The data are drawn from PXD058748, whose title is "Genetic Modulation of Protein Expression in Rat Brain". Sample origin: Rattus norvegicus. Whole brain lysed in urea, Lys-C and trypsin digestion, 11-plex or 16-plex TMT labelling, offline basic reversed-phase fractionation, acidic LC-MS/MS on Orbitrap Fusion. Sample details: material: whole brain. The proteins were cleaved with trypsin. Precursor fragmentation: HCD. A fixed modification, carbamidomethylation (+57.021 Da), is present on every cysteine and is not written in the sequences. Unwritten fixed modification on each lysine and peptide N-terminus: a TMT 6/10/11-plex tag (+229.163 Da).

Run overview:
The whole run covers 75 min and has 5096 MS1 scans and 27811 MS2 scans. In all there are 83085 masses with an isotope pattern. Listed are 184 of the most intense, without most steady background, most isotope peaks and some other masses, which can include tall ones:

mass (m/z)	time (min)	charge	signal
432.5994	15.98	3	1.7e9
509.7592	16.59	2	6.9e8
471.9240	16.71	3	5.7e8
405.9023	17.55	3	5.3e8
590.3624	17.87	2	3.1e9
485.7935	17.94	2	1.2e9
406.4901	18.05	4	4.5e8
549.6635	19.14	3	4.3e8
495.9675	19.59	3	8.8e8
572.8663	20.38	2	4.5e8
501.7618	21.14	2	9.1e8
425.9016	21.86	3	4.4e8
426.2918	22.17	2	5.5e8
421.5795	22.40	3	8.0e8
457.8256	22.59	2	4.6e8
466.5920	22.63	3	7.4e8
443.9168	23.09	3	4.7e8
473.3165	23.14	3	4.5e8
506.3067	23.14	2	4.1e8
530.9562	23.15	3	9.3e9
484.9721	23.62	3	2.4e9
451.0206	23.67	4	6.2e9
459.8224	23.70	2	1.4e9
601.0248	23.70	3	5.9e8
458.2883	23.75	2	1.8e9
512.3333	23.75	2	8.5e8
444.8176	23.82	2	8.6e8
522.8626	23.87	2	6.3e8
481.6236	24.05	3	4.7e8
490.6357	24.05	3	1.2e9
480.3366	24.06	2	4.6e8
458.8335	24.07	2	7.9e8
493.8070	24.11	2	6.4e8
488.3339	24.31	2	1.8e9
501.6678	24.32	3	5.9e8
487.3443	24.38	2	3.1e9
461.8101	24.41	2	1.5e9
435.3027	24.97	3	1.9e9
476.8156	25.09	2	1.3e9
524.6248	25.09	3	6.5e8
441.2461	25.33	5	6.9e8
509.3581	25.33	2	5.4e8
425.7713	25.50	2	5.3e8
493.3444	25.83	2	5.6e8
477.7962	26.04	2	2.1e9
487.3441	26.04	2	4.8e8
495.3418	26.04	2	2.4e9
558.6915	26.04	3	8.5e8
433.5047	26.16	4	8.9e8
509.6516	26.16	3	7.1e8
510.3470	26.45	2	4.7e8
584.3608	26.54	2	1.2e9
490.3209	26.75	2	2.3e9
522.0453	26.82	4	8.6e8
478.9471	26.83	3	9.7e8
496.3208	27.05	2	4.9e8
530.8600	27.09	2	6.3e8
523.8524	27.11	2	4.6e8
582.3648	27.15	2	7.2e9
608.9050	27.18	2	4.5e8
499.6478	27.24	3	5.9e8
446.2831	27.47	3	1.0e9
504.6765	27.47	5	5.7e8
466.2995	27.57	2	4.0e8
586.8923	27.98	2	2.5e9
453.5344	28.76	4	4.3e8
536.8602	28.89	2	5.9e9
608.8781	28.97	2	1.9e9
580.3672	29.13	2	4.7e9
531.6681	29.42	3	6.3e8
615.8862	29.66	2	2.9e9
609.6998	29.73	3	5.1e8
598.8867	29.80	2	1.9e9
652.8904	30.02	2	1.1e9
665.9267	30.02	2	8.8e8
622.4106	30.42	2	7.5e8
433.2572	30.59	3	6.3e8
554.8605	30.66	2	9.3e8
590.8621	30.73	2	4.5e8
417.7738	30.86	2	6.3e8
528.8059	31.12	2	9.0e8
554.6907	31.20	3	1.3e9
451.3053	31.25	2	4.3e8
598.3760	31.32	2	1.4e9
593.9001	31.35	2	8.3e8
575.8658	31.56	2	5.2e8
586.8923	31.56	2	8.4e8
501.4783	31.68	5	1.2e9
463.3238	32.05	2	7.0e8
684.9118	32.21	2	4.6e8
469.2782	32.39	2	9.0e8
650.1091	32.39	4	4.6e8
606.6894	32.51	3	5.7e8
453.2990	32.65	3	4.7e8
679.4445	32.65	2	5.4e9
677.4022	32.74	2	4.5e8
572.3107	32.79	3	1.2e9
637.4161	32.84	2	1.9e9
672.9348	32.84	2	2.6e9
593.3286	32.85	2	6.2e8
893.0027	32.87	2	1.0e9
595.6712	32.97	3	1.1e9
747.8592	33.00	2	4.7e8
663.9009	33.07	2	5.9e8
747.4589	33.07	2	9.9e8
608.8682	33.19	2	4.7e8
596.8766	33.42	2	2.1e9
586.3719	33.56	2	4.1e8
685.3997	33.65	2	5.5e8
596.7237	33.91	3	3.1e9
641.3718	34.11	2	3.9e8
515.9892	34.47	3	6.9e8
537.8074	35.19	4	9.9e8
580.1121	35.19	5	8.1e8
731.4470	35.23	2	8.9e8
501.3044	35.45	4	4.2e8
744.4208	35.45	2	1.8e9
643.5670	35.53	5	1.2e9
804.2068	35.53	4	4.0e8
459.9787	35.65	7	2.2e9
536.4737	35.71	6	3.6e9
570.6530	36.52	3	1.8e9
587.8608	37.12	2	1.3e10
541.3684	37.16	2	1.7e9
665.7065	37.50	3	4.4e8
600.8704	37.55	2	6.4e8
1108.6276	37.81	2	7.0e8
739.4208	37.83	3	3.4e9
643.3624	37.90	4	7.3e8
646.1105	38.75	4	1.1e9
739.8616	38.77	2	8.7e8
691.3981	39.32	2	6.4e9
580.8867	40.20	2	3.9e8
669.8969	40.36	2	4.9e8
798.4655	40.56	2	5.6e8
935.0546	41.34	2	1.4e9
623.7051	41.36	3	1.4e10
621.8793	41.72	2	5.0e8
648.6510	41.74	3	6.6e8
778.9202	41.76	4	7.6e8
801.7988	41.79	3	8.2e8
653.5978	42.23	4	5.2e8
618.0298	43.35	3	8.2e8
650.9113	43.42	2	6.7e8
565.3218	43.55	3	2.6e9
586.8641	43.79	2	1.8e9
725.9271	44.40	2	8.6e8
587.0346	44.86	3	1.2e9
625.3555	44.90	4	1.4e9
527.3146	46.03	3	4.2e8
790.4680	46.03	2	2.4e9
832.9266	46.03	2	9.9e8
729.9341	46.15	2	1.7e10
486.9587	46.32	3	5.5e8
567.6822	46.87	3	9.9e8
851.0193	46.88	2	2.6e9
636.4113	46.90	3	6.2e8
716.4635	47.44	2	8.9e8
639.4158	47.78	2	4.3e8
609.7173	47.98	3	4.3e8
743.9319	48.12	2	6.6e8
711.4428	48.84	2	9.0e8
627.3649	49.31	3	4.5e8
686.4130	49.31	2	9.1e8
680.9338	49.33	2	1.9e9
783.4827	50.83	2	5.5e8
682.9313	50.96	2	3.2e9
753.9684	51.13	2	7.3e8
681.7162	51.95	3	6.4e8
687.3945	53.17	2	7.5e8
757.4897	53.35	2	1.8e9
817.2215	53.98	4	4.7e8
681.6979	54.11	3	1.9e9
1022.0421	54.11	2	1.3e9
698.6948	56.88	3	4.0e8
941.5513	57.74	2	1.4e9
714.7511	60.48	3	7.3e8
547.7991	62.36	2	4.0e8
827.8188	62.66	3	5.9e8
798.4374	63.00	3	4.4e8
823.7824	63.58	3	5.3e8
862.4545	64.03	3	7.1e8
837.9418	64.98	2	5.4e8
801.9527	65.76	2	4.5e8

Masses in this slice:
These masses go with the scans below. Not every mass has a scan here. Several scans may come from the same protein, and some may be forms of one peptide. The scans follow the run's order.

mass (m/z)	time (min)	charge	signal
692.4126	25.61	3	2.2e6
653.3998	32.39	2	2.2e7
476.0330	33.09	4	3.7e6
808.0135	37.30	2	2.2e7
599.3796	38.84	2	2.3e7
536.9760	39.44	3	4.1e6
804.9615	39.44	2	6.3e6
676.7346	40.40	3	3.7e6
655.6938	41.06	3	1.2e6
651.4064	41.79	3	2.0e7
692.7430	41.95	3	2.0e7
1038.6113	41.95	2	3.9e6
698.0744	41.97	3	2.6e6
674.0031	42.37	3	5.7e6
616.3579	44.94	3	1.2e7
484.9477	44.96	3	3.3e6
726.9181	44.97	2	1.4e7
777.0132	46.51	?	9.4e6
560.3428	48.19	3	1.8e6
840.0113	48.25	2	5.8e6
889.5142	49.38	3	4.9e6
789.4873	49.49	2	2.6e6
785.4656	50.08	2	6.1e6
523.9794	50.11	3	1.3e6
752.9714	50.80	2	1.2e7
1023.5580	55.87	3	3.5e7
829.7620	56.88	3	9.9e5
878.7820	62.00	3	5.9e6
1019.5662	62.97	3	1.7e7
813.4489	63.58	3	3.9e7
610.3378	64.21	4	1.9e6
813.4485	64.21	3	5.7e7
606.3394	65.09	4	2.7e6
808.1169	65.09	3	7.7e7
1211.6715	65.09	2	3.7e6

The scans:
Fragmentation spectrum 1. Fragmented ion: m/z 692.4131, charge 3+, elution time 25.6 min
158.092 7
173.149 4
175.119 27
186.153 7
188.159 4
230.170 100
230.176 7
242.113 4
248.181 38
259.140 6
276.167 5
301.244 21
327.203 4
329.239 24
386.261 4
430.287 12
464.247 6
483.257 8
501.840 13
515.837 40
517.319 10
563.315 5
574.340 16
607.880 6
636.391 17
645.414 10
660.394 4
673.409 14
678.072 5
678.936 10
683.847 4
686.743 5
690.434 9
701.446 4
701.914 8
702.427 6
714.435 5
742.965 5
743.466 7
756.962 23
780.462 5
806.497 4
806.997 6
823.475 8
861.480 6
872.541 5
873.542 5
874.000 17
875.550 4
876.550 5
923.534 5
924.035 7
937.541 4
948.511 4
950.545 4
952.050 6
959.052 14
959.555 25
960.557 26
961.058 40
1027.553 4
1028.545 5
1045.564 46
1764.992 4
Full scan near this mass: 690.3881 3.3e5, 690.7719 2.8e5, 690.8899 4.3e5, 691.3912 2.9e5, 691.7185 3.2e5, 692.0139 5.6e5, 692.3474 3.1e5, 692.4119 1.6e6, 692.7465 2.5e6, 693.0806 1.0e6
Sequence: VTSGVKPSGLQVSTTR
Confidence: very high, 99%
Annotated peaks:
tag ion	230.170
y10	1045.564
b6++	515.837
y1	175.119
b1	329.239
b11++	756.962
a1	301.244
y15++	874.000
b9++	636.391
b4	574.340
b5	673.409
b2	430.287
b3	517.319
a5	645.414
y14++	823.475
y11++	701.914
int. PSGLQ	483.257
y1-NH3	158.092
y4	464.247
b8++	607.880
y2-NH3	259.140
b12++ 13C	806.997
y8	861.480
parent-NH3+++	686.743
y5	563.315
y10-NH3	1028.545
y2	276.167
b12++	806.497
int. PSG	242.113
y9	948.511
y10-H2O	1027.553

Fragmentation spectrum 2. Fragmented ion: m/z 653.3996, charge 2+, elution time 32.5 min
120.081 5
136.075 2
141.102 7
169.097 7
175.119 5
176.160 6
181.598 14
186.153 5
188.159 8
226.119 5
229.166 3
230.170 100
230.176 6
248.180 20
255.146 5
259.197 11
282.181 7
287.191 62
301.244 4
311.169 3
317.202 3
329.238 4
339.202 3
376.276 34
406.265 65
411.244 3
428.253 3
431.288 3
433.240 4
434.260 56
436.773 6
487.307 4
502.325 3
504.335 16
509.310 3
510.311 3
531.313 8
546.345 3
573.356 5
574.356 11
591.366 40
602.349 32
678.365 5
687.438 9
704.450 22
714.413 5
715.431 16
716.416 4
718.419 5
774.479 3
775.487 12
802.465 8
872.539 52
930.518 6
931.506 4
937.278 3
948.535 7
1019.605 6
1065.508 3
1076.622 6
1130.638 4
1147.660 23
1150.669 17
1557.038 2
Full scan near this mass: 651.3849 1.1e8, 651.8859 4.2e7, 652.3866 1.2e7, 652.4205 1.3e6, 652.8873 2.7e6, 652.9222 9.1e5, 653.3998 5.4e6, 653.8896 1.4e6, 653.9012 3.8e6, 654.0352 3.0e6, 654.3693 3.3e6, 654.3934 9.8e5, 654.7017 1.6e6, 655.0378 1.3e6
Sequence: GFPALSQK
Confidence: very high, 99%
Annotated peaks:
tag ion	230.170
a2	406.265
b1	287.191
b2	434.260
y6	872.539
y3	591.366
y1	376.276
b4	602.349
y4	704.450
b5	715.431
y2	504.335
y5	775.487
a1	259.197
a4	574.356
a5	687.438
b3	531.313
b6	802.465
int. PA	169.097
int. PA-CO	141.102
int. PAL	282.181
y7	1019.605
y6++	436.773
b7	930.518
immonium F	120.081
y3-H2O	573.356
y2-NH3	487.307
y7++	510.311

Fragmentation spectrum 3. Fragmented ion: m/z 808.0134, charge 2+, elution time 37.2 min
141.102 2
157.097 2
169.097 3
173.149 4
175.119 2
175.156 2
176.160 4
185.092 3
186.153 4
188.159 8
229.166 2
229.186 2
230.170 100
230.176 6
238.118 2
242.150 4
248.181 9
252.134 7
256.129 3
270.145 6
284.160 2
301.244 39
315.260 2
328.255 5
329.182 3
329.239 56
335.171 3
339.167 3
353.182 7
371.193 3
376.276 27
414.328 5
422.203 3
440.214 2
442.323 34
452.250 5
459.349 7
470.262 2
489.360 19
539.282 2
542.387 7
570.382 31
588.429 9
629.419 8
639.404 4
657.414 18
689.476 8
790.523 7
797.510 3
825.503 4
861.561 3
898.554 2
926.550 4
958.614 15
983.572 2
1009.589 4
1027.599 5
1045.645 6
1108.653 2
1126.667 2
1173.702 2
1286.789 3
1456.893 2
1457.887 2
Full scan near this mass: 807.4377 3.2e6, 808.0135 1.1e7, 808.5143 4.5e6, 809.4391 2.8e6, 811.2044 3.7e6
Sequence: VLQSPATTVLK
Confidence: very high, 99%
Annotated peaks:
tag ion	230.170
b1	329.239
a1	301.244
b2	442.323
b3	570.382
y1	376.276
y2	489.360
b4	657.414
y7	958.614
y3	588.429
a4	629.419
y4	689.476
int. PAT-H2O	252.134
a3	542.387
y5	790.523
y8	1045.645
int. PAT	270.145
b8	1027.599
a2	414.328
b6	825.503
b8-H2O	1009.589
int. LQ	242.150
b4-H2O	639.404
b7	926.550
int. PA	169.097
int. PATT	371.193
int. SPA	256.129
int. SP	185.092
y10	1286.789
int. LQS	329.182
a6	797.510
y6	861.561
b9-H2O	1108.653
y9	1173.702
int. SPA-H2O	238.118
a7	898.554
b9	1126.667
int. SP-CO	157.097
int. PATTV	470.262
int. PA-CO	141.102

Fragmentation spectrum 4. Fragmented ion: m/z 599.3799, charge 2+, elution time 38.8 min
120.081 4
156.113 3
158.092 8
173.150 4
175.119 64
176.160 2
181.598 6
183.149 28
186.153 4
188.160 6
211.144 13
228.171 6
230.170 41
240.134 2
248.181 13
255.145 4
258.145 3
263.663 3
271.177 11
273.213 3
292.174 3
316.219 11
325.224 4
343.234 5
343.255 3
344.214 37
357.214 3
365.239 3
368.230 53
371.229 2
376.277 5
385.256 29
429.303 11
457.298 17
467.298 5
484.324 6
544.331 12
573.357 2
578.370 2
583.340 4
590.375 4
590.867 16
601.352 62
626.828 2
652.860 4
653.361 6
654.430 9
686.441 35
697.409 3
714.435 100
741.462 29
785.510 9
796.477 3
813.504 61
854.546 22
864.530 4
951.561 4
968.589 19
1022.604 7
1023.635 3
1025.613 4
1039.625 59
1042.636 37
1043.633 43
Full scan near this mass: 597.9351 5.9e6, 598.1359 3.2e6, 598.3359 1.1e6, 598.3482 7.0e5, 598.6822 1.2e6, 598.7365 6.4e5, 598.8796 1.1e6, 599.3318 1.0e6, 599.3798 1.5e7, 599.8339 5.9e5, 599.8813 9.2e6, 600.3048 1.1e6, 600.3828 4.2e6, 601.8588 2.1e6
Sequence: NLSGLVPIR
Confidence: very high, 99%
Annotated peaks:
b5	714.435
y1	175.119
b4	601.352
b6	813.504
y3-NH3	368.230
tag ion	230.170
b1	344.214
a5	686.441
y3	385.256
y7	741.462
int. PI-CO	183.149
y8	854.546
b2	457.298
parent-NH3++	590.867
int. PI	211.144
b3	544.331
y2-NH3	271.177
a2	429.303
a1	316.219
y6	654.430
a6	785.510
y1-NH3	158.092
y4	484.324
y4-NH3	467.298
parent-H2O++	590.375
b4-H2O	583.340
b5-NH3	697.409
b8	1023.635
int. LSG	258.145
b6-NH3	796.477
int. SGLV	357.214
int. LSGL	371.229
int. LSG-H2O	240.134
a4	573.357

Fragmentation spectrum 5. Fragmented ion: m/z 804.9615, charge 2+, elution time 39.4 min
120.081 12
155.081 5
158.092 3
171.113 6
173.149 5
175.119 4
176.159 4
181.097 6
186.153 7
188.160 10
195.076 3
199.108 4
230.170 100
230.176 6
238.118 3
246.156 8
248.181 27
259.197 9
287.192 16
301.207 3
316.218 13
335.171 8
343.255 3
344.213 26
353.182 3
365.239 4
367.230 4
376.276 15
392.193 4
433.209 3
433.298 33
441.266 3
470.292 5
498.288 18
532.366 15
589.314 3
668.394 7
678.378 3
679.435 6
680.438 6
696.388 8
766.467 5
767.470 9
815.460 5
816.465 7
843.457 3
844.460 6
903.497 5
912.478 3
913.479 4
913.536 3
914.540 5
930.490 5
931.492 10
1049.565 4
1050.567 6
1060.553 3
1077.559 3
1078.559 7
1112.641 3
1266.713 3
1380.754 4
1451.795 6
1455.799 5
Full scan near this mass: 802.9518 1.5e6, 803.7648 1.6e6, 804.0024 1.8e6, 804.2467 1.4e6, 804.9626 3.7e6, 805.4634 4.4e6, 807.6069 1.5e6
Sequence: GGPGPTFSFVGK
Confidence: very high, 99%
Annotated peaks:
tag ion	230.170
y2	433.298
b2	344.213
b4	498.288
b1	287.192
y3	532.366
y1	376.276
a2	316.218
immonium F	120.081
a1	259.197
b6	696.388
a6	668.394
y4	679.435
a4	470.292
b8	930.490
a7	815.460
y5	766.467
a9	1049.565
y6	913.536
b3	441.266
b7	843.457
b9	1077.559
b6-H2O	678.378
int. PTFS	433.209
b8-H2O	912.478
int. PGPT	353.182

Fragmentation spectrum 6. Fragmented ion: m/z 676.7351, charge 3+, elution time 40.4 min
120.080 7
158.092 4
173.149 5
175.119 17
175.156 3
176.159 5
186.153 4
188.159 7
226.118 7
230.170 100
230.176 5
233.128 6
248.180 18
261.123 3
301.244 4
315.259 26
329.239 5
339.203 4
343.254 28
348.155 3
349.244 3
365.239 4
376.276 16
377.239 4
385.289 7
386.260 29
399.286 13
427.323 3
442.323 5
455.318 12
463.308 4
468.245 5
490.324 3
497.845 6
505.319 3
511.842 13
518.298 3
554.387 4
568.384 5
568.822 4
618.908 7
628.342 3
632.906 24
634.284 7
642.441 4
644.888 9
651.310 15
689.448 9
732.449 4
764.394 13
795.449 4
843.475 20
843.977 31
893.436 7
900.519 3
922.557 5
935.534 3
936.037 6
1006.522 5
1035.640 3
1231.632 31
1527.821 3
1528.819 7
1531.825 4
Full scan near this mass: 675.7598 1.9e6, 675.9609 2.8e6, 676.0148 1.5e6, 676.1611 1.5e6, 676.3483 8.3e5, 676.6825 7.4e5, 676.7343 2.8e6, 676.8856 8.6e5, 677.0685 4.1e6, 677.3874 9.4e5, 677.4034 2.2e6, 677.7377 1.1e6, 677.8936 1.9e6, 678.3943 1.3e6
Sequence: LPKPQLELPYSER
Confidence: very high, 99%
Annotated peaks:
tag ion	230.170
y10	1231.632
y12++ 13C	843.977
b1	343.254
a1	315.259
b7++	632.906
y12++	843.475
y1	175.119
y5	651.310
y6	764.394
b3++	399.286
b5++	511.842
b8++	689.448
y5-NH3	634.284
y7	893.436
b6++	568.384
y8	1006.522
int. PKPQLE	922.557
int. PQLE	468.245
int. PQL	339.203
y1-NH3	158.092
int. PYS	348.155

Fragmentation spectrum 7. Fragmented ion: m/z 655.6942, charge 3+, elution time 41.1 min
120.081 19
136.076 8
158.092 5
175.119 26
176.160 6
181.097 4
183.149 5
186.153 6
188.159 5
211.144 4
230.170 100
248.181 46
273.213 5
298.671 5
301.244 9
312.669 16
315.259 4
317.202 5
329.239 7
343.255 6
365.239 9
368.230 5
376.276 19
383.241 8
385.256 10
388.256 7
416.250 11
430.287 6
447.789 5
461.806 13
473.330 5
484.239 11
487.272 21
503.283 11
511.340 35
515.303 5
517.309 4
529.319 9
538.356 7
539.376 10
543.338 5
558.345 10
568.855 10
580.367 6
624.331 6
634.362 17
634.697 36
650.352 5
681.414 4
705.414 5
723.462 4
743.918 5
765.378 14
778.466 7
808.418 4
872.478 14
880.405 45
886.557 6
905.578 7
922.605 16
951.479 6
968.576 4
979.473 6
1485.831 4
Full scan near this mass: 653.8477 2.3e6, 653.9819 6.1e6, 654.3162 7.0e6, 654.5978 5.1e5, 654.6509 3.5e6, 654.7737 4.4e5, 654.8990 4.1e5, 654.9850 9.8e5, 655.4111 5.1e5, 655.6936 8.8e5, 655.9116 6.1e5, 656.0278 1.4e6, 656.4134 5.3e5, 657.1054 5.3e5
Sequence: WSFDDVPM(ox)KPLR
Confidence: very high, 99%
Annotated peaks:
tag ion	230.170
b5	880.405
parent-CH4SO+++ 13C	634.697
y7-CH4SO++	511.340
y1	175.119
immonium F	120.081
parent-CH4SO+++	634.362
y6-CH4SO	922.605
b4	765.378
b1	416.250
b2	503.283
y3	385.256
a1	388.256
b6	979.473
a6	951.479
y1-NH3	158.092
y3-NH3	368.230
y7++	543.338
b3	650.352
y11-CH4SO	1485.831

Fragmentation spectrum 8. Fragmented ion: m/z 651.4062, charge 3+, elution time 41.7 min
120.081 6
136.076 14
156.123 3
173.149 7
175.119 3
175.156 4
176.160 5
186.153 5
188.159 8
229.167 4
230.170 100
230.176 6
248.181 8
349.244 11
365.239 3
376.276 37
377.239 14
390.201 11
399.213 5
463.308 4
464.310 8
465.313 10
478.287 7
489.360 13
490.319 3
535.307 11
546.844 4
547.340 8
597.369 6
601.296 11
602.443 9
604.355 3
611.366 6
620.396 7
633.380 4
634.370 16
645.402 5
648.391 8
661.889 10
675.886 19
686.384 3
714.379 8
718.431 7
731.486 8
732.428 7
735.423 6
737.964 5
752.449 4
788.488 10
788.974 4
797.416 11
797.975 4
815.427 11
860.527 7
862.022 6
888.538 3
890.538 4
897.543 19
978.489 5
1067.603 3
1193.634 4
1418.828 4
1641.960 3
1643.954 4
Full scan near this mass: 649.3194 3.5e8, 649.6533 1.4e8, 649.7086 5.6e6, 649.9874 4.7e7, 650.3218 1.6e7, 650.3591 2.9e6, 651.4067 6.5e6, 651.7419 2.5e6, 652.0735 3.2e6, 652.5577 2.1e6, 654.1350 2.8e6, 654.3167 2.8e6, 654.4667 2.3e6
Sequence: FTGLSKEELLK
Confidence: very high, 99%
Annotated peaks:
tag ion	230.170
y1	376.276
b8++	675.886
b1	377.239
y2	489.360
b3	535.307
a1	349.244
y10++	788.488
y3	602.443
b4	648.391
y4	731.486
b9++	732.428
a4	620.396
b2	478.287
y5	860.527
immonium F	120.081
b7++	611.366
b5	735.423
y9++	737.964
parent-H2O+++	645.402
b10++	788.974
b6++	546.844
Looks chimeric with: CPNLTYLNLSGNK [z=3] - y2 490.319, y3 547.340, b3 601.296, y4 634.370, b4 714.379, b5 815.427, b6 978.489

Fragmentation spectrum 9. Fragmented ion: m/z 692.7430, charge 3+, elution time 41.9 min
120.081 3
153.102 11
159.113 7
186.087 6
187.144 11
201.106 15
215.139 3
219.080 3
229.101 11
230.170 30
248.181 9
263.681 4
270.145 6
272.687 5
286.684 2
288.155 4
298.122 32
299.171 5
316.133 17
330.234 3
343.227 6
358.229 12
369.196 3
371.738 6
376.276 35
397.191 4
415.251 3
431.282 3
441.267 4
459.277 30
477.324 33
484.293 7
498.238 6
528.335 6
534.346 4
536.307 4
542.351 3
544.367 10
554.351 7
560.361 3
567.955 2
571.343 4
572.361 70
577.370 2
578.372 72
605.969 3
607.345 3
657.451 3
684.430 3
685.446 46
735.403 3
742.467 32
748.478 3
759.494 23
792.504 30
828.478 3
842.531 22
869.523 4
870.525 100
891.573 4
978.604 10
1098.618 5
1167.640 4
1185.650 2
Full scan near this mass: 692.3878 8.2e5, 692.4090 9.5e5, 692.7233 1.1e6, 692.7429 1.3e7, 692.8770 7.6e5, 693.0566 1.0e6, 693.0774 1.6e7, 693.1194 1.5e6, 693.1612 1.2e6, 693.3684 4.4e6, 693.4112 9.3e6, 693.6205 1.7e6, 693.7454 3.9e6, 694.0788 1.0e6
Sequence: QTIIGQPMSVTITTK
Confidence: very high, 99%
Annotated peaks:
b6	870.525
y3	578.372
b3	572.361
b4	685.446
y1	376.276
y2	477.324
int. PMS-H2O	298.122
b5	742.467
y5	792.504
tag ion	230.170
b2	459.277
a6	842.531
int. PMS	316.133
int. PM-CO	201.106
b1	358.229
int. PM	229.101
int. TI-CO	187.144
a3	544.367
y7	978.604
b3-H2O	554.351
int. SVT-H2O	270.145
int. GQ	186.087
b8	1098.618
int. IGQ	299.171
b9-H2O	1167.640
b2-H2O	441.267
y6	891.573
int. SVT	288.155
a2	431.282
int. TI	215.139
y3-H2O	560.361
a4	657.451
int. MS	219.080
a1	330.234
b9	1185.650

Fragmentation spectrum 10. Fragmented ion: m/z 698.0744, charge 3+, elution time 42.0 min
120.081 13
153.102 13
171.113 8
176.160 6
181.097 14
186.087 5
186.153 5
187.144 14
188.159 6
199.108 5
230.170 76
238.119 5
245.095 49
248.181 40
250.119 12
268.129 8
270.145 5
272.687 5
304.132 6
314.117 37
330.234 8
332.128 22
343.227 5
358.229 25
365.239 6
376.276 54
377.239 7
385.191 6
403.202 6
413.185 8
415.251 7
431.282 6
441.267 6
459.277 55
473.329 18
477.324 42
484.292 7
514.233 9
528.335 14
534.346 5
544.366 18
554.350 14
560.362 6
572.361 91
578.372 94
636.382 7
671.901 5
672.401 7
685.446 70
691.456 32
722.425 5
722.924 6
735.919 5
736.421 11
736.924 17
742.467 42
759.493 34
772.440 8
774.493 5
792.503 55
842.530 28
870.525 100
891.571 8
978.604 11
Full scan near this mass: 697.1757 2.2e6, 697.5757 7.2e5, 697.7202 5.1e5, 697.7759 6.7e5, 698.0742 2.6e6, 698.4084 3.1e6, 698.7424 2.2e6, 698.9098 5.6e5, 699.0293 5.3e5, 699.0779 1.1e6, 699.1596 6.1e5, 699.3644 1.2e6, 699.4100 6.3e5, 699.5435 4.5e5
Compared with scan 9, this peptide measures about 15.99 Da heavier. Shared peaks include scan 9's b5, b6, y1, y2, y3, y5, y6 and y7.
Sequence: QTIIGQPM(ox)SVTITTK
Confidence: very high, 99%
Annotated peaks:
b6	870.525
y3	578.372
b3	572.361
tag ion	230.170
b4	685.446
b2	459.277
y5	792.503
y1	376.276
int. PM(ox)	245.095
y2	477.324
b5	742.467
int. PM(ox)S-H2O	314.117
y4	691.456
a6	842.530
b1	358.229
int. PM(ox)S	332.128
a3	544.366
b3-H2O	554.350
y7	978.604
a1	330.234
y6	891.571
int. IG	171.113
a2	431.282
y3-H2O	560.362
b2-H2O	441.267
int. GQ	186.087
y5-H2O	774.493

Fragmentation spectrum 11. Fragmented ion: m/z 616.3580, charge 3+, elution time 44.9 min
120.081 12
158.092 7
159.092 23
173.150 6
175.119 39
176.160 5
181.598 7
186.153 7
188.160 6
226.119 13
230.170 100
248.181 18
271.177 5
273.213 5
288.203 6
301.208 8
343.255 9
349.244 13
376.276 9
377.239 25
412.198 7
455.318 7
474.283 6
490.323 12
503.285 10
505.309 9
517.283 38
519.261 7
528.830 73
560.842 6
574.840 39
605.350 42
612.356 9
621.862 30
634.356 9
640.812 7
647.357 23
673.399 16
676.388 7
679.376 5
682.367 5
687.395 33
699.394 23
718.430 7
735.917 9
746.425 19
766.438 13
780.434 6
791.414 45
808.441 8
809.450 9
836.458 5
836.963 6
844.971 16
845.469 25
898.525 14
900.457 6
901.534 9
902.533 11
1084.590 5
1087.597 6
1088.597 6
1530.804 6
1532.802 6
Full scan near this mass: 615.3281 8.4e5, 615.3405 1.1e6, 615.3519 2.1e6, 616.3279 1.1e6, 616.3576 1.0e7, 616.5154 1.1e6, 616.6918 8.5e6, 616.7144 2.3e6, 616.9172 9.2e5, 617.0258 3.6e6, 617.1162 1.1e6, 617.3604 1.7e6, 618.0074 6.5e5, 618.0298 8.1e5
Sequence: FLDADKPQWLR
Confidence: very high, 99%
Annotated peaks:
tag ion	230.170
y6++	528.830
b5	791.414
b3	605.350
y1	175.119
b6++	574.840
b8++	687.395
y8++	621.862
b1	377.239
immonium W	159.092
y5	699.394
int. PQ	226.119
a1	349.244
b2	490.323
immonium F	120.081
y10++	735.917
int. KP	455.318
b4	676.388
int. PQW	412.198
y1-NH3	158.092
y2	288.203
y3	474.283
b9++	780.434
y2-NH3	271.177
y5-NH3	682.367
y9++	679.376

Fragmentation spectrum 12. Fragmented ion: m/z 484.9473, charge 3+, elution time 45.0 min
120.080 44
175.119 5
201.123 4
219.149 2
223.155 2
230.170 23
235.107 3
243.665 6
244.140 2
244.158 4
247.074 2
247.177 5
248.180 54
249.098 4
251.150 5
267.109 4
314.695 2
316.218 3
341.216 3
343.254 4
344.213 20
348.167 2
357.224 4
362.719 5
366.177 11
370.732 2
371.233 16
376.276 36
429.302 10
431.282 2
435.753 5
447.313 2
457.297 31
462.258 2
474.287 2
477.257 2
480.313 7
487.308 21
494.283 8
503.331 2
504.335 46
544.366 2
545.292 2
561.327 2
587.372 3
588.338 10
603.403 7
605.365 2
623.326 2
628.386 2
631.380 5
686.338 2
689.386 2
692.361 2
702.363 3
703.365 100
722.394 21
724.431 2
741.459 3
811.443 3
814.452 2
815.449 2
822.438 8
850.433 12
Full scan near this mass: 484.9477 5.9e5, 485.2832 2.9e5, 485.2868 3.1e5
Sequence: NIMDFVQK
Confidence: very high, 99%
Annotated peaks:
b4	703.365
y2	504.335
immonium F	120.080
y1	376.276
b2	457.297
tag ion	230.170
y2-NH3	487.308
b1	344.213
b5	850.433
b3	588.338
a2	429.302
a5	822.438
y3	603.403
y2-NH3++	244.158
a1	316.218
b4-NH3	686.338
int. MD	247.074

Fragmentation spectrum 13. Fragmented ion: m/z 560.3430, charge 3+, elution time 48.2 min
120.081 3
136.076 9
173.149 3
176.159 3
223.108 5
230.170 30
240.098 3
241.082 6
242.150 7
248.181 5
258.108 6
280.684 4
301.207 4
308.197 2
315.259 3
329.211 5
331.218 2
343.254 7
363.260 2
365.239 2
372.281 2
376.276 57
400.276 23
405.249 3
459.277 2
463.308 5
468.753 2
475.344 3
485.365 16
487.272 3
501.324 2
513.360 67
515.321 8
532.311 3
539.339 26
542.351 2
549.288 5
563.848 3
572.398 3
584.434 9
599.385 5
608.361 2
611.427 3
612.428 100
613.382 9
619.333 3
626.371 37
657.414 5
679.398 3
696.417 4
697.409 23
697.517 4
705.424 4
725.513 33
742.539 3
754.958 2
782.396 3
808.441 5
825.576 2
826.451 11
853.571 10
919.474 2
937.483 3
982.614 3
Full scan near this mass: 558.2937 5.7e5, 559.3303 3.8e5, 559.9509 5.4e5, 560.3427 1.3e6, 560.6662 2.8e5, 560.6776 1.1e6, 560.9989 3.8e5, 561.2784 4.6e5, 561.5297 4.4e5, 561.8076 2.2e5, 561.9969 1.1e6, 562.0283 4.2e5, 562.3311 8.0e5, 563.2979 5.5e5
Sequence: LGIVLQEASYK
Confidence: very high, 99%
Annotated peaks:
b4	612.428
b3	513.360
y1	376.276
y3	626.371
b5	725.513
tag ion	230.170
y2	539.339
y4	697.409
b2	400.276
a3	485.365
y5	826.451
b6	853.571
a4	584.434
immonium Y	136.076
int. LQ	242.150
b1	343.254
int. QE	258.108
y5-H2O	808.441
a5	697.517
b7	982.614
int. QE-H2O	240.098
y6-NH3	937.483
a1	315.259
y4-H2O	679.398
a2	372.281
y6-H2O++	468.753
y3-H2O	608.361
a6	825.576

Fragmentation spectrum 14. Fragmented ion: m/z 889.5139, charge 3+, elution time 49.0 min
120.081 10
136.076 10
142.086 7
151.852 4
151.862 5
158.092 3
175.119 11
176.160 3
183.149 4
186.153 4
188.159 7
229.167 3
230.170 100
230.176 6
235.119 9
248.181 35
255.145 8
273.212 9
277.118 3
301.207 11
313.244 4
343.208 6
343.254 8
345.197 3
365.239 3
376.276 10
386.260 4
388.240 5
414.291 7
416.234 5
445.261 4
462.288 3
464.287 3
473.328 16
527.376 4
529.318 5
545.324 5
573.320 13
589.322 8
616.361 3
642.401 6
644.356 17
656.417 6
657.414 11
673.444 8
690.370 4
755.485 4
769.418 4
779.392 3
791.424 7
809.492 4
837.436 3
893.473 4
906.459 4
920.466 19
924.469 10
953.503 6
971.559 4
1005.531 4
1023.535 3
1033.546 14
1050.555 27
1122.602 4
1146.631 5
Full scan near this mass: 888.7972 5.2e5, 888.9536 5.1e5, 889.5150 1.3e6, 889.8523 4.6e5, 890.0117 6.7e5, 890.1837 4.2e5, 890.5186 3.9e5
Sequence: ASGQAFELILKPPSPISEAPR
Confidence: very high, 99%
Annotated peaks:
tag ion	230.170
y10	1050.555
b7	920.466
b5	644.356
b8	1033.546
b4	573.320
y1	175.119
b1	301.207
immonium F	120.081
a1	273.212
y2-NH3	255.145
b6	791.424
y3	343.208
y9	953.503
b2	388.240
b9	1146.631
a4	545.324
b3	445.261
y7	769.418
a5	616.361
y1-NH3	158.092

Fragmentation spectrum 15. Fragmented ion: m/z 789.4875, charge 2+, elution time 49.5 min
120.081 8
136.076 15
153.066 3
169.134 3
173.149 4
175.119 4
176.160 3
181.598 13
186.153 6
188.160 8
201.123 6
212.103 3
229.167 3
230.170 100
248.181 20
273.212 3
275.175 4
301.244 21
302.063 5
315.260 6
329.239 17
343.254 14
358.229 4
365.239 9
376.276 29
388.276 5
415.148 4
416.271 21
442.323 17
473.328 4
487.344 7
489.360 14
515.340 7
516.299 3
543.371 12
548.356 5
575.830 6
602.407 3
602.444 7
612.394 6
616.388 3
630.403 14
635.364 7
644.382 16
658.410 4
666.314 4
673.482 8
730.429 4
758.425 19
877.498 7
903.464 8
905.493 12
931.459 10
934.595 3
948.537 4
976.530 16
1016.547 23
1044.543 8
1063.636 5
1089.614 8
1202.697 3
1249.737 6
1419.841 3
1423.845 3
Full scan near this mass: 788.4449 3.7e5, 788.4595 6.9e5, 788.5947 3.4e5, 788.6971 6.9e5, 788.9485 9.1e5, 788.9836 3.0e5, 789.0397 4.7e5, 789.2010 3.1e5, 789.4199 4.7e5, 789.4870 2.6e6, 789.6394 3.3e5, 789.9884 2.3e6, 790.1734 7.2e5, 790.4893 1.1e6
Sequence: VSVENFALLK
Confidence: very high, 99%
Annotated peaks:
tag ion	230.170
y1	376.276
b2	416.271
a1	301.244
b5	758.425
b1	329.239
b7	976.530
b4	644.382
y2	489.360
b6	905.493
y4	673.482
immonium F	120.081
b8	1089.614
b3	515.340
a3	487.344
y3	602.444
a6	877.498
y9	1249.737
y7	1063.636
a2	388.276
a7	948.537
a5	730.429
a4	616.388
b9	1202.697
y6	934.595

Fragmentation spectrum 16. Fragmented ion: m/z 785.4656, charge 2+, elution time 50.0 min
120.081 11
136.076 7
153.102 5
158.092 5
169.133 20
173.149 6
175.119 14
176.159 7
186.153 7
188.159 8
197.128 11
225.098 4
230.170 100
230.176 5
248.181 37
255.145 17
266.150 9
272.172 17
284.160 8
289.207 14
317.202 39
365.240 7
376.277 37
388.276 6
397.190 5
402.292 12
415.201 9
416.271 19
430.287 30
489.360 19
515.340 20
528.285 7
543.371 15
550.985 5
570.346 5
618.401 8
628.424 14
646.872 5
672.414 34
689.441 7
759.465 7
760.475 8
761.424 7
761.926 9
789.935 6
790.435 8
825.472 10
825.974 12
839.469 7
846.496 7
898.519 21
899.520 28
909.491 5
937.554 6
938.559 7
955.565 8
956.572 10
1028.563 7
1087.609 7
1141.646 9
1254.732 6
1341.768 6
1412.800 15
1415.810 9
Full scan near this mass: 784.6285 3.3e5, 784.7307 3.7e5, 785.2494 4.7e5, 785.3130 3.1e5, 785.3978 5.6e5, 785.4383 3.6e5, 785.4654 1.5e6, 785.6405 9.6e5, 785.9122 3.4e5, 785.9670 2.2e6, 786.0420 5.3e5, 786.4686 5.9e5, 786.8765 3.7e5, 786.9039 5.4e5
Sequence: SLIEPVSMIVPR
Confidence: very high, 99%
Annotated peaks:
tag ion	230.170
b1	317.202
b4	672.414
b2	430.287
y8	898.519
y2	272.172
y2-NH3	255.145
b3	543.371
a1	289.207
y1	175.119
a2	402.292
int. PVSM	415.201
int. PVS-H2O	266.150
int. PVS	284.160
b7	955.565
int. PVSMI	528.285
b7-H2O	937.554
y1-NH3	158.092

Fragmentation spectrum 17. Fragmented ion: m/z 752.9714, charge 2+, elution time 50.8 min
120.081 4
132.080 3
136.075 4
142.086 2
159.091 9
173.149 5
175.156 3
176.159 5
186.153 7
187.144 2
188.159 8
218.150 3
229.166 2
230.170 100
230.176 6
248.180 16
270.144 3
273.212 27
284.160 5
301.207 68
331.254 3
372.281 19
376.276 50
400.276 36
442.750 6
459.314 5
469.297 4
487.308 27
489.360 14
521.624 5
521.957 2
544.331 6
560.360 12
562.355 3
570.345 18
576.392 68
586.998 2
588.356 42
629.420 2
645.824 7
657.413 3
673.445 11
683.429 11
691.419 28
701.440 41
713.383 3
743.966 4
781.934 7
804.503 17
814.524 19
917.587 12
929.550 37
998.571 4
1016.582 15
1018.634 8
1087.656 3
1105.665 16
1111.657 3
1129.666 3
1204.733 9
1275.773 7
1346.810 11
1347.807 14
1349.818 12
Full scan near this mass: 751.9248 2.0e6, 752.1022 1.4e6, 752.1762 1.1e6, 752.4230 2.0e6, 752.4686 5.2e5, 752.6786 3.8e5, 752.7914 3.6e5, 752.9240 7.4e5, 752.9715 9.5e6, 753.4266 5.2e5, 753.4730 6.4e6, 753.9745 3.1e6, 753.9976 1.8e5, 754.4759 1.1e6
Sequence: AVSTLIDSLK
Confidence: very high, 99%
Annotated peaks:
tag ion	230.170
y3	576.392
b1	301.207
y1	376.276
b4	588.356
b5	701.440
b7	929.550
b2	400.276
y4	691.419
b3	487.308
a1	273.212
a2	372.281
b6	814.524
b4-H2O	570.345
y5	804.503
y8	1105.665
b8	1016.582
y2	489.360
y6	917.587
a4	560.360
a5	673.445
b5-H2O	683.429
y9	1204.733
y7	1018.634
y8-H2O++	544.331
a3	459.314
b8-H2O	998.571
b3-H2O	469.297
parent-H2O++	743.966
b9-H2O	1111.657
b9	1129.666
y8-H2O	1087.656

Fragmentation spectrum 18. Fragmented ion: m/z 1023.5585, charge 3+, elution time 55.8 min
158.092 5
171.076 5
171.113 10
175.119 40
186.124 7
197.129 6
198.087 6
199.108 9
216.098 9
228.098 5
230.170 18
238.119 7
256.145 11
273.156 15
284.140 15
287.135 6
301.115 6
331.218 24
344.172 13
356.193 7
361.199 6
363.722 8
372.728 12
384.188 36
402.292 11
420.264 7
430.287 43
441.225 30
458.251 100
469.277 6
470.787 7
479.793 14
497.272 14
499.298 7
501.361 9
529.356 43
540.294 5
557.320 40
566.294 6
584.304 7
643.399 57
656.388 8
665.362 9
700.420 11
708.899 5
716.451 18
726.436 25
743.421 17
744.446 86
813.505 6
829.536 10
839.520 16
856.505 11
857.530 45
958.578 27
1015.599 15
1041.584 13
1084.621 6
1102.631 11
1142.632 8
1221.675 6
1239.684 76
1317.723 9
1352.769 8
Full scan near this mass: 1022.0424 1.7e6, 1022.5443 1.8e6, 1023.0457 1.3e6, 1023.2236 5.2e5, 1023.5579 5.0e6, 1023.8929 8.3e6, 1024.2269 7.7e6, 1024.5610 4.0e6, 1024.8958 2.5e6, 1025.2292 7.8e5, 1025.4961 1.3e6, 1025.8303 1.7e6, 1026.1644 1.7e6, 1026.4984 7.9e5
Sequence: TVVNTITGSTNVGDQLPTGQLSVVPWR
Confidence: very high, 99%
Annotated peaks:
y3	458.251
b5	744.446
y11	1239.684
b4	643.399
b6	857.530
b3	529.356
b2	430.287
y1	175.119
y4	557.320
int. PTGQ	384.188
y3-NH3	441.225
b7	958.578
b5-H2O	726.436
b1	331.218
a5	716.451
tag ion	230.170
y6	743.421
b6-H2O	839.520
int. PW	284.140
b8	1015.599
int. PTGQL	497.272
y2-NH3	344.172
y9	1041.584
a2	402.292
y7	856.505
int. PW-CO	256.145
b9	1102.631
a6	829.536
int. PT-CO	171.113
b11	1317.723
a3	501.361
int. PT	199.108
int. NT	216.098
y10	1142.632
y5	656.388
y12	1352.769
int. PTGQLS	584.304
int. TGQ	287.135
int. VP	197.129
y2	361.199
int. GDQ	301.115
b9-H2O	1084.621
y11-H2O	1221.675
int. NT-H2O	198.087
y1-NH3	158.092
y4-NH3	540.294

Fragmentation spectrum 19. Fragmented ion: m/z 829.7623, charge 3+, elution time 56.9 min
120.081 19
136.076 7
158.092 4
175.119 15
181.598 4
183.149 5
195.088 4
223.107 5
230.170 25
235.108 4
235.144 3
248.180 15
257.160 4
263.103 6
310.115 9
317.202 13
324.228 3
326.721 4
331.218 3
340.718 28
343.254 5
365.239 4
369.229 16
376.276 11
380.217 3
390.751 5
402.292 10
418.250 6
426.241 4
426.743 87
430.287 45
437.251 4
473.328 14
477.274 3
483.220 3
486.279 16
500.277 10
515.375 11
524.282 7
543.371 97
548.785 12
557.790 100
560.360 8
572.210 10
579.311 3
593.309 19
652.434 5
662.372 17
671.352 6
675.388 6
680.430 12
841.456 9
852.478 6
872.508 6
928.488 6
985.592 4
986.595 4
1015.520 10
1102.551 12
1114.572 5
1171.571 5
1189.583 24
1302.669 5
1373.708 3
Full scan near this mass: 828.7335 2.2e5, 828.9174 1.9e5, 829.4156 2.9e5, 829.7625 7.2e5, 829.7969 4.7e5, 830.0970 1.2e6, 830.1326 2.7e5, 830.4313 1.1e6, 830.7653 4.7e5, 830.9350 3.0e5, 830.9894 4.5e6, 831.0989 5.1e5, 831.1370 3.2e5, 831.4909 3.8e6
Sequence: SLLHGDFDALSSSSGLFSYVR
Confidence: very high, 99%
Annotated peaks:
b8++	557.790
b3	543.371
b6++	426.743
b2	430.287
b4++	340.718
tag ion	230.170
y11	1189.583
immonium F	120.081
b9++	593.309
b5++	369.229
y1	175.119
b1	317.202
b8-H2O++	548.785
b4	680.430
y10	1102.551
a3	515.375
y9	1015.520
b7++	500.277
a2	402.292
y7	841.456
int. HGD	310.115
immonium Y	136.076
y4	524.282
int. DF	263.103
y8	928.488
b6	852.478
y5	671.352
a4	652.434
y12	1302.669
b8	1114.572
y11-H2O	1171.571
y2-NH3	257.160
int. FS	235.108
int. HG	195.088
y3	437.251
y1-NH3	158.092
y13	1373.708
Looks chimeric with: TSPFPILLSFENHVDSPK [z=3] - y1 376.276, b2 418.250, y2 473.328, y3 560.360, b4 662.372, y4 675.388, b6 872.508, b7 985.592

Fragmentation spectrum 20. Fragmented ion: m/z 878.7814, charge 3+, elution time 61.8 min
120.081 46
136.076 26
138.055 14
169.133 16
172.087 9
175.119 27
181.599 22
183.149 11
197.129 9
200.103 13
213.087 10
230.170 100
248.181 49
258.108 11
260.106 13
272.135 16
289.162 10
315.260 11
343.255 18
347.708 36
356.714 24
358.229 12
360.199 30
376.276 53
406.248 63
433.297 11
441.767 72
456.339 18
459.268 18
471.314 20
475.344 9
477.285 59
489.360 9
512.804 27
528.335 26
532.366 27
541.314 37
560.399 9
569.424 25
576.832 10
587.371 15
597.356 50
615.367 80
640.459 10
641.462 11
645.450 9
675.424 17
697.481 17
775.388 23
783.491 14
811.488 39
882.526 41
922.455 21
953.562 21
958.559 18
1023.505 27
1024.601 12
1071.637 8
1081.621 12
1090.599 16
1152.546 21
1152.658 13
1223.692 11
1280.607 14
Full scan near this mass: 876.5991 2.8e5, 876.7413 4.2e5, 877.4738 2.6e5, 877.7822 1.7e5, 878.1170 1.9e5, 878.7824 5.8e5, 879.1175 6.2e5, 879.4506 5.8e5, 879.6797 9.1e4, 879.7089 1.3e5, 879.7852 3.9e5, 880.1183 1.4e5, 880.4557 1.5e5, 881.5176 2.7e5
Sequence: GALGSPVAAAGAAMQETFGCVVANR
Confidence: very high, 99%
Annotated peaks:
tag ion	230.170
b5	615.367
b5-H2O	597.356
immonium F	120.081
b8	882.526
b7	811.488
y5-NH3	541.314
y3	360.199
y1	175.119
y9	1023.505
b4	528.335
y7	775.388
b9	953.562
y10	1152.546
y8	922.455
b3	471.314
y4	459.268
int. PV-CO	169.133
y2-NH3	272.135
a5	587.371
y11	1280.607
a7	783.491
int. MQ	260.106
int. AAG	200.103
b12	1152.658
b2	358.229
b10	1024.601
b11	1081.621
int. QE	258.108
b13	1223.692
y2	289.162
int. PV	197.129
Looks chimeric with: LLLAGYDDFNCNIWDAM(ox)K [z=3] - y1 376.276, b2 456.339, b3 569.424, b4 640.459, b5 697.481, b8 1090.599

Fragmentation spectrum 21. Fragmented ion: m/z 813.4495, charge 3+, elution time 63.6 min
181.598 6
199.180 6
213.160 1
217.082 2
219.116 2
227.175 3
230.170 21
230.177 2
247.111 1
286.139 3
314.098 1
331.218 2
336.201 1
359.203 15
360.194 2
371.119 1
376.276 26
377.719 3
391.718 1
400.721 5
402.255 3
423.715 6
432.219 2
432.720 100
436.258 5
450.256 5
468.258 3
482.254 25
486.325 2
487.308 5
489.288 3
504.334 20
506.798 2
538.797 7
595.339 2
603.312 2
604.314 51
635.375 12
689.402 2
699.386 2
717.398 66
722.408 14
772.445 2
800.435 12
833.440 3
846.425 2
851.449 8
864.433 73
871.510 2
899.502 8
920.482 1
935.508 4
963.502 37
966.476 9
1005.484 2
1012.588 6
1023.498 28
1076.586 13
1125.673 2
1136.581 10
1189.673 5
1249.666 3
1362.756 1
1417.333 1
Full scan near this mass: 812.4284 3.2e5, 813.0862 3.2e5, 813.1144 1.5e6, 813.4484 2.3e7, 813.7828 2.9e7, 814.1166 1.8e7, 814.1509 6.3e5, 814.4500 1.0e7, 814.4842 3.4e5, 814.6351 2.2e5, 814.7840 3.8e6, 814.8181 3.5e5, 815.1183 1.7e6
Sequence: TASDLM(ox)VLLLLGDESMQK
Confidence: very high, 99%
Annotated peaks:
b6	864.433
b5	717.398
b4	604.314
b7	963.502
y7	1023.498
y1	376.276
tag ion	230.170
y2	504.334
y4	722.408
b8	1076.586
y3	635.375
b6-CH4SO	800.435
y8	1136.581
y6	966.476
y5	851.449
b7-CH4SO	899.502
int. LL-CO	199.180
b8-CH4SO	1012.588
y2-NH3	487.308
b9	1189.673
a7	935.508
int. LL	227.175
y9	1249.666
b2	402.255
y5-H2O	833.440
b3	489.288
int. LGD	286.139
int. M(ox)V-CO	219.116
b1	331.218
y2-H2O	486.325
a5	689.402
y7-H2O	1005.484
b9-CH4SO	1125.673
int. LM(ox)V	360.194
b6-H2O	846.425
b5-H2O	699.386
int. ES	217.082
y10	1362.756
int. M(ox)V	247.111
int. VL	213.160

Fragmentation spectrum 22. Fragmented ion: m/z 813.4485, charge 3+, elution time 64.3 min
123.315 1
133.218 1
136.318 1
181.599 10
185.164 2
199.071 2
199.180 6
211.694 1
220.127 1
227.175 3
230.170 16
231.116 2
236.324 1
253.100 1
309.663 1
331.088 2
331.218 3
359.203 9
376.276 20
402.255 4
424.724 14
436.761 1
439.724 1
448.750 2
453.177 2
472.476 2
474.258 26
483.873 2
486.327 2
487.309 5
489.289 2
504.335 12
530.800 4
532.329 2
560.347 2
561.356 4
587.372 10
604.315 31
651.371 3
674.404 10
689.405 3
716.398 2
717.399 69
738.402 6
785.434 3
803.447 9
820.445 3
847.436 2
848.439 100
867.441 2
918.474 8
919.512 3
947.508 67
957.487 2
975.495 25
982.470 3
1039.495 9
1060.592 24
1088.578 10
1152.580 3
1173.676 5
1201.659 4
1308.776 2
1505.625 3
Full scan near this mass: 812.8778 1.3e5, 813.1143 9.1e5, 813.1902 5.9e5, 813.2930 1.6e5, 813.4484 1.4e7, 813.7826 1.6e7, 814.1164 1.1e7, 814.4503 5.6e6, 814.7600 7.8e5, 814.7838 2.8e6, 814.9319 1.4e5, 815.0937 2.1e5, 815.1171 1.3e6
The same precursor as scan 21. A modification may sit on another residue here, which would move the fragments between the two sites. Recurring here: that scan's b1, b2, b3, b4, b5, y1 and y2.
Sequence: TASDLMVLLLLGDESM(ox)QK
Confidence: very high, 99%
Annotated peaks:
b6	848.439
b5	717.399
b7	947.508
b4	604.315
y7-CH4SO	975.495
b8	1060.592
y1	376.276
tag ion	230.170
y2	504.335
y8-CH4SO	1088.578
y4-CH4SO	674.404
y3-CH4SO	587.372
y5-CH4SO	803.447
y7	1039.495
y6-CH4SO	918.474
int. LL-CO	199.180
y4	738.402
b9	1173.676
y2-NH3	487.309
y9-CH4SO	1201.659
b2	402.255
y8	1152.580
int. LL	227.175
a6	820.445
y3	651.371
y6	982.470
a5	689.405
b1	331.218
a7	919.512
y5	867.441
b3	489.289
y2-H2O	486.327
int. MV	231.116

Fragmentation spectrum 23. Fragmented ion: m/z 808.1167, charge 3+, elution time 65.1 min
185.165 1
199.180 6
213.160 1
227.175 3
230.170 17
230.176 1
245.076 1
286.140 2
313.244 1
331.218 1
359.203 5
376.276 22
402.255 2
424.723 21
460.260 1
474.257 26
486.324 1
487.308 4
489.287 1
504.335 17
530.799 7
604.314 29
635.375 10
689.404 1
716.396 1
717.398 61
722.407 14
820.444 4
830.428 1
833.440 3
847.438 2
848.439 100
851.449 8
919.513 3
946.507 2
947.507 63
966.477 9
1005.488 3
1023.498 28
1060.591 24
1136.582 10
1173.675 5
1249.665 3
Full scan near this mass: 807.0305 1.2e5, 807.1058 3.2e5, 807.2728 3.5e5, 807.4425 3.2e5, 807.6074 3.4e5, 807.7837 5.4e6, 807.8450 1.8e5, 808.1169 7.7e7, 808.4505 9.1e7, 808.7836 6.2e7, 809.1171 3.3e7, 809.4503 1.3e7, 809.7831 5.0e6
Compared with scan 22, the neutral mass is about 16.00 Da lighter. Shared peaks include that scan's b4, b5, b6, b7, b8, b9, y1 and y2. Shifted by that mass: scan 22's y3 to 635.375, y4 to 722.407, y5 to 851.449, y6 to 966.477, y7 to 1023.498.
Sequence: TASDLMVLLLLGDESMQK
Confidence: very high, 99%
Annotated peaks:
b6	848.439
b7	947.507
b5	717.398
b4	604.314
y7	1023.498
b8	1060.591
y1	376.276
tag ion	230.170
y2	504.335
y4	722.407
y3	635.375
y8	1136.582
y6	966.477
y5	851.449
int. LL-CO	199.180
b9	1173.675
a6	820.444
y2-NH3	487.308
int. LL	227.175
a7	919.513
y7-H2O	1005.488
y9	1249.665
y5-H2O	833.440
int. LGD	286.140
b2	402.255
y2-H2O	486.324
b1	331.218
int. VL	213.160
b6-H2O	830.428
a5	689.404
int. VL-CO	185.165
int. DE	245.076
b3	489.287

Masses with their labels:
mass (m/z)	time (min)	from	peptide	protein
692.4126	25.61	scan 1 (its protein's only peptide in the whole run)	VTSGVKPSGLQVSTTR	Prx (rests on one peptide)
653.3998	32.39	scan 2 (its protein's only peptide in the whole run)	GFPALSQK	Numbl (or a close relative) (rests on one peptide)
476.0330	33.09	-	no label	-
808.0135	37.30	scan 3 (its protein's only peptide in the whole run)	VLQSPATTVLK	Pnpt1 (rests on one peptide)
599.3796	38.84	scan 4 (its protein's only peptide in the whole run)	NLSGLVPIR	Inpp4a (rests on one peptide)
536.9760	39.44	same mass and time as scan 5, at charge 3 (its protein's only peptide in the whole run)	GGPGPTFSFVGK	Trir (rests on one peptide)
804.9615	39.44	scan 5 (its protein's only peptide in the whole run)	GGPGPTFSFVGK	Trir (rests on one peptide)
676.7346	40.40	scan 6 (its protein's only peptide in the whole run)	LPKPQLELPYSER	Lmtk2 (rests on one peptide)
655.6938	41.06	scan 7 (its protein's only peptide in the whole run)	WSFDDVPM(ox)KPLR	Bccip (rests on one peptide)
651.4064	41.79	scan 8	FTGLSKEELLK	Slc3a2
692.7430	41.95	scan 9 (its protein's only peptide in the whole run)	QTIIGQPMSVTITTK	Trim2 (rests on one peptide)
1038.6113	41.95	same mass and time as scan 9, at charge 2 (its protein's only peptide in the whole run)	QTIIGQPMSVTITTK	Trim2 (rests on one peptide)
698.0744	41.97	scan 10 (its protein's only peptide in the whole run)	QTIIGQPM(ox)SVTITTK	Trim2 (rests on one peptide)
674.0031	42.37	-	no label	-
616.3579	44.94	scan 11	FLDADKPQWLR	Mon2
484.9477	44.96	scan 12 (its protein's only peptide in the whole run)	NIMDFVQK	Tspan15 (rests on one peptide)
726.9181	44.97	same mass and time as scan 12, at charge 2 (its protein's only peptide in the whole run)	NIMDFVQK	Tspan15 (rests on one peptide)
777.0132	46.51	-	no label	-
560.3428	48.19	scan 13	LGIVLQEASYK	Coro2a
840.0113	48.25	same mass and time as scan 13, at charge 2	LGIVLQEASYK	Coro2a
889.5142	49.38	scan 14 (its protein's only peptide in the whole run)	ASGQAFELILKPPSPISEAPR	Stmn2 (rests on one peptide)
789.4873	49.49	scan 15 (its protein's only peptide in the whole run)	VSVENFALLK	Rps6ka4 (rests on one peptide)
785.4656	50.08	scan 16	SLIEPVSMIVPR	Coro2a
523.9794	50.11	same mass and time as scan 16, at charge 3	SLIEPVSMIVPR	Coro2a
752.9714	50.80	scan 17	AVSTLIDSLK	Mon2
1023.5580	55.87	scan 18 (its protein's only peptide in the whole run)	TVVNTITGSTNVGDQLPTGQLSVVPWR	Ap3m2 (rests on one peptide)
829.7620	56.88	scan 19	SLLHGDFDALSSSSGLFSYVR	Slc3a2
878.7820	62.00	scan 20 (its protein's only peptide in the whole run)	GALGSPVAAAGAAMQETFGCVVANR	Habp4 (rests on one peptide)
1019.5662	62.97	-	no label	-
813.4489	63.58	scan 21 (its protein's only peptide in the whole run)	TASDLM(ox)VLLLLGDESMQK	Rap1gds1 (rests on one peptide)
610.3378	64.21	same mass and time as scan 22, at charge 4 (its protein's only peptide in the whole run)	TASDLMVLLLLGDESM(ox)QK	Rap1gds1 (rests on one peptide)
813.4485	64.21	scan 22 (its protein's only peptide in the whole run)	TASDLMVLLLLGDESM(ox)QK	Rap1gds1 (rests on one peptide)
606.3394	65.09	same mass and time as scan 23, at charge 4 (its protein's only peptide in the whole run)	TASDLMVLLLLGDESMQK	Rap1gds1 (rests on one peptide)
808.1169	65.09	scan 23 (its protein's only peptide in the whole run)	TASDLMVLLLLGDESMQK	Rap1gds1 (rests on one peptide)
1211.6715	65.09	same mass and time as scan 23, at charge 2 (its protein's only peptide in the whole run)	TASDLMVLLLLGDESMQK	Rap1gds1 (rests on one peptide)

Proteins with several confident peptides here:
- Scans 8 and 19: 2 peptides of Amino acid transporter heavy chain SLC3A2 (Slc3a2, Q794F9). These scans cover residues 54-64 and 429-449 of its 527 residues.
- Scans 11 and 17: 2 peptides of Protein MON2 homolog (Mon2, D3ZCG3). These scans cover residues 341-351 and 1646-1655 of its 1715 residues.
- Scans 13 and 16: 2 peptides of Coronin (Coro2a, A0A0G2QC56). These scans cover residues 230-240 and 367-378 of its 543 residues.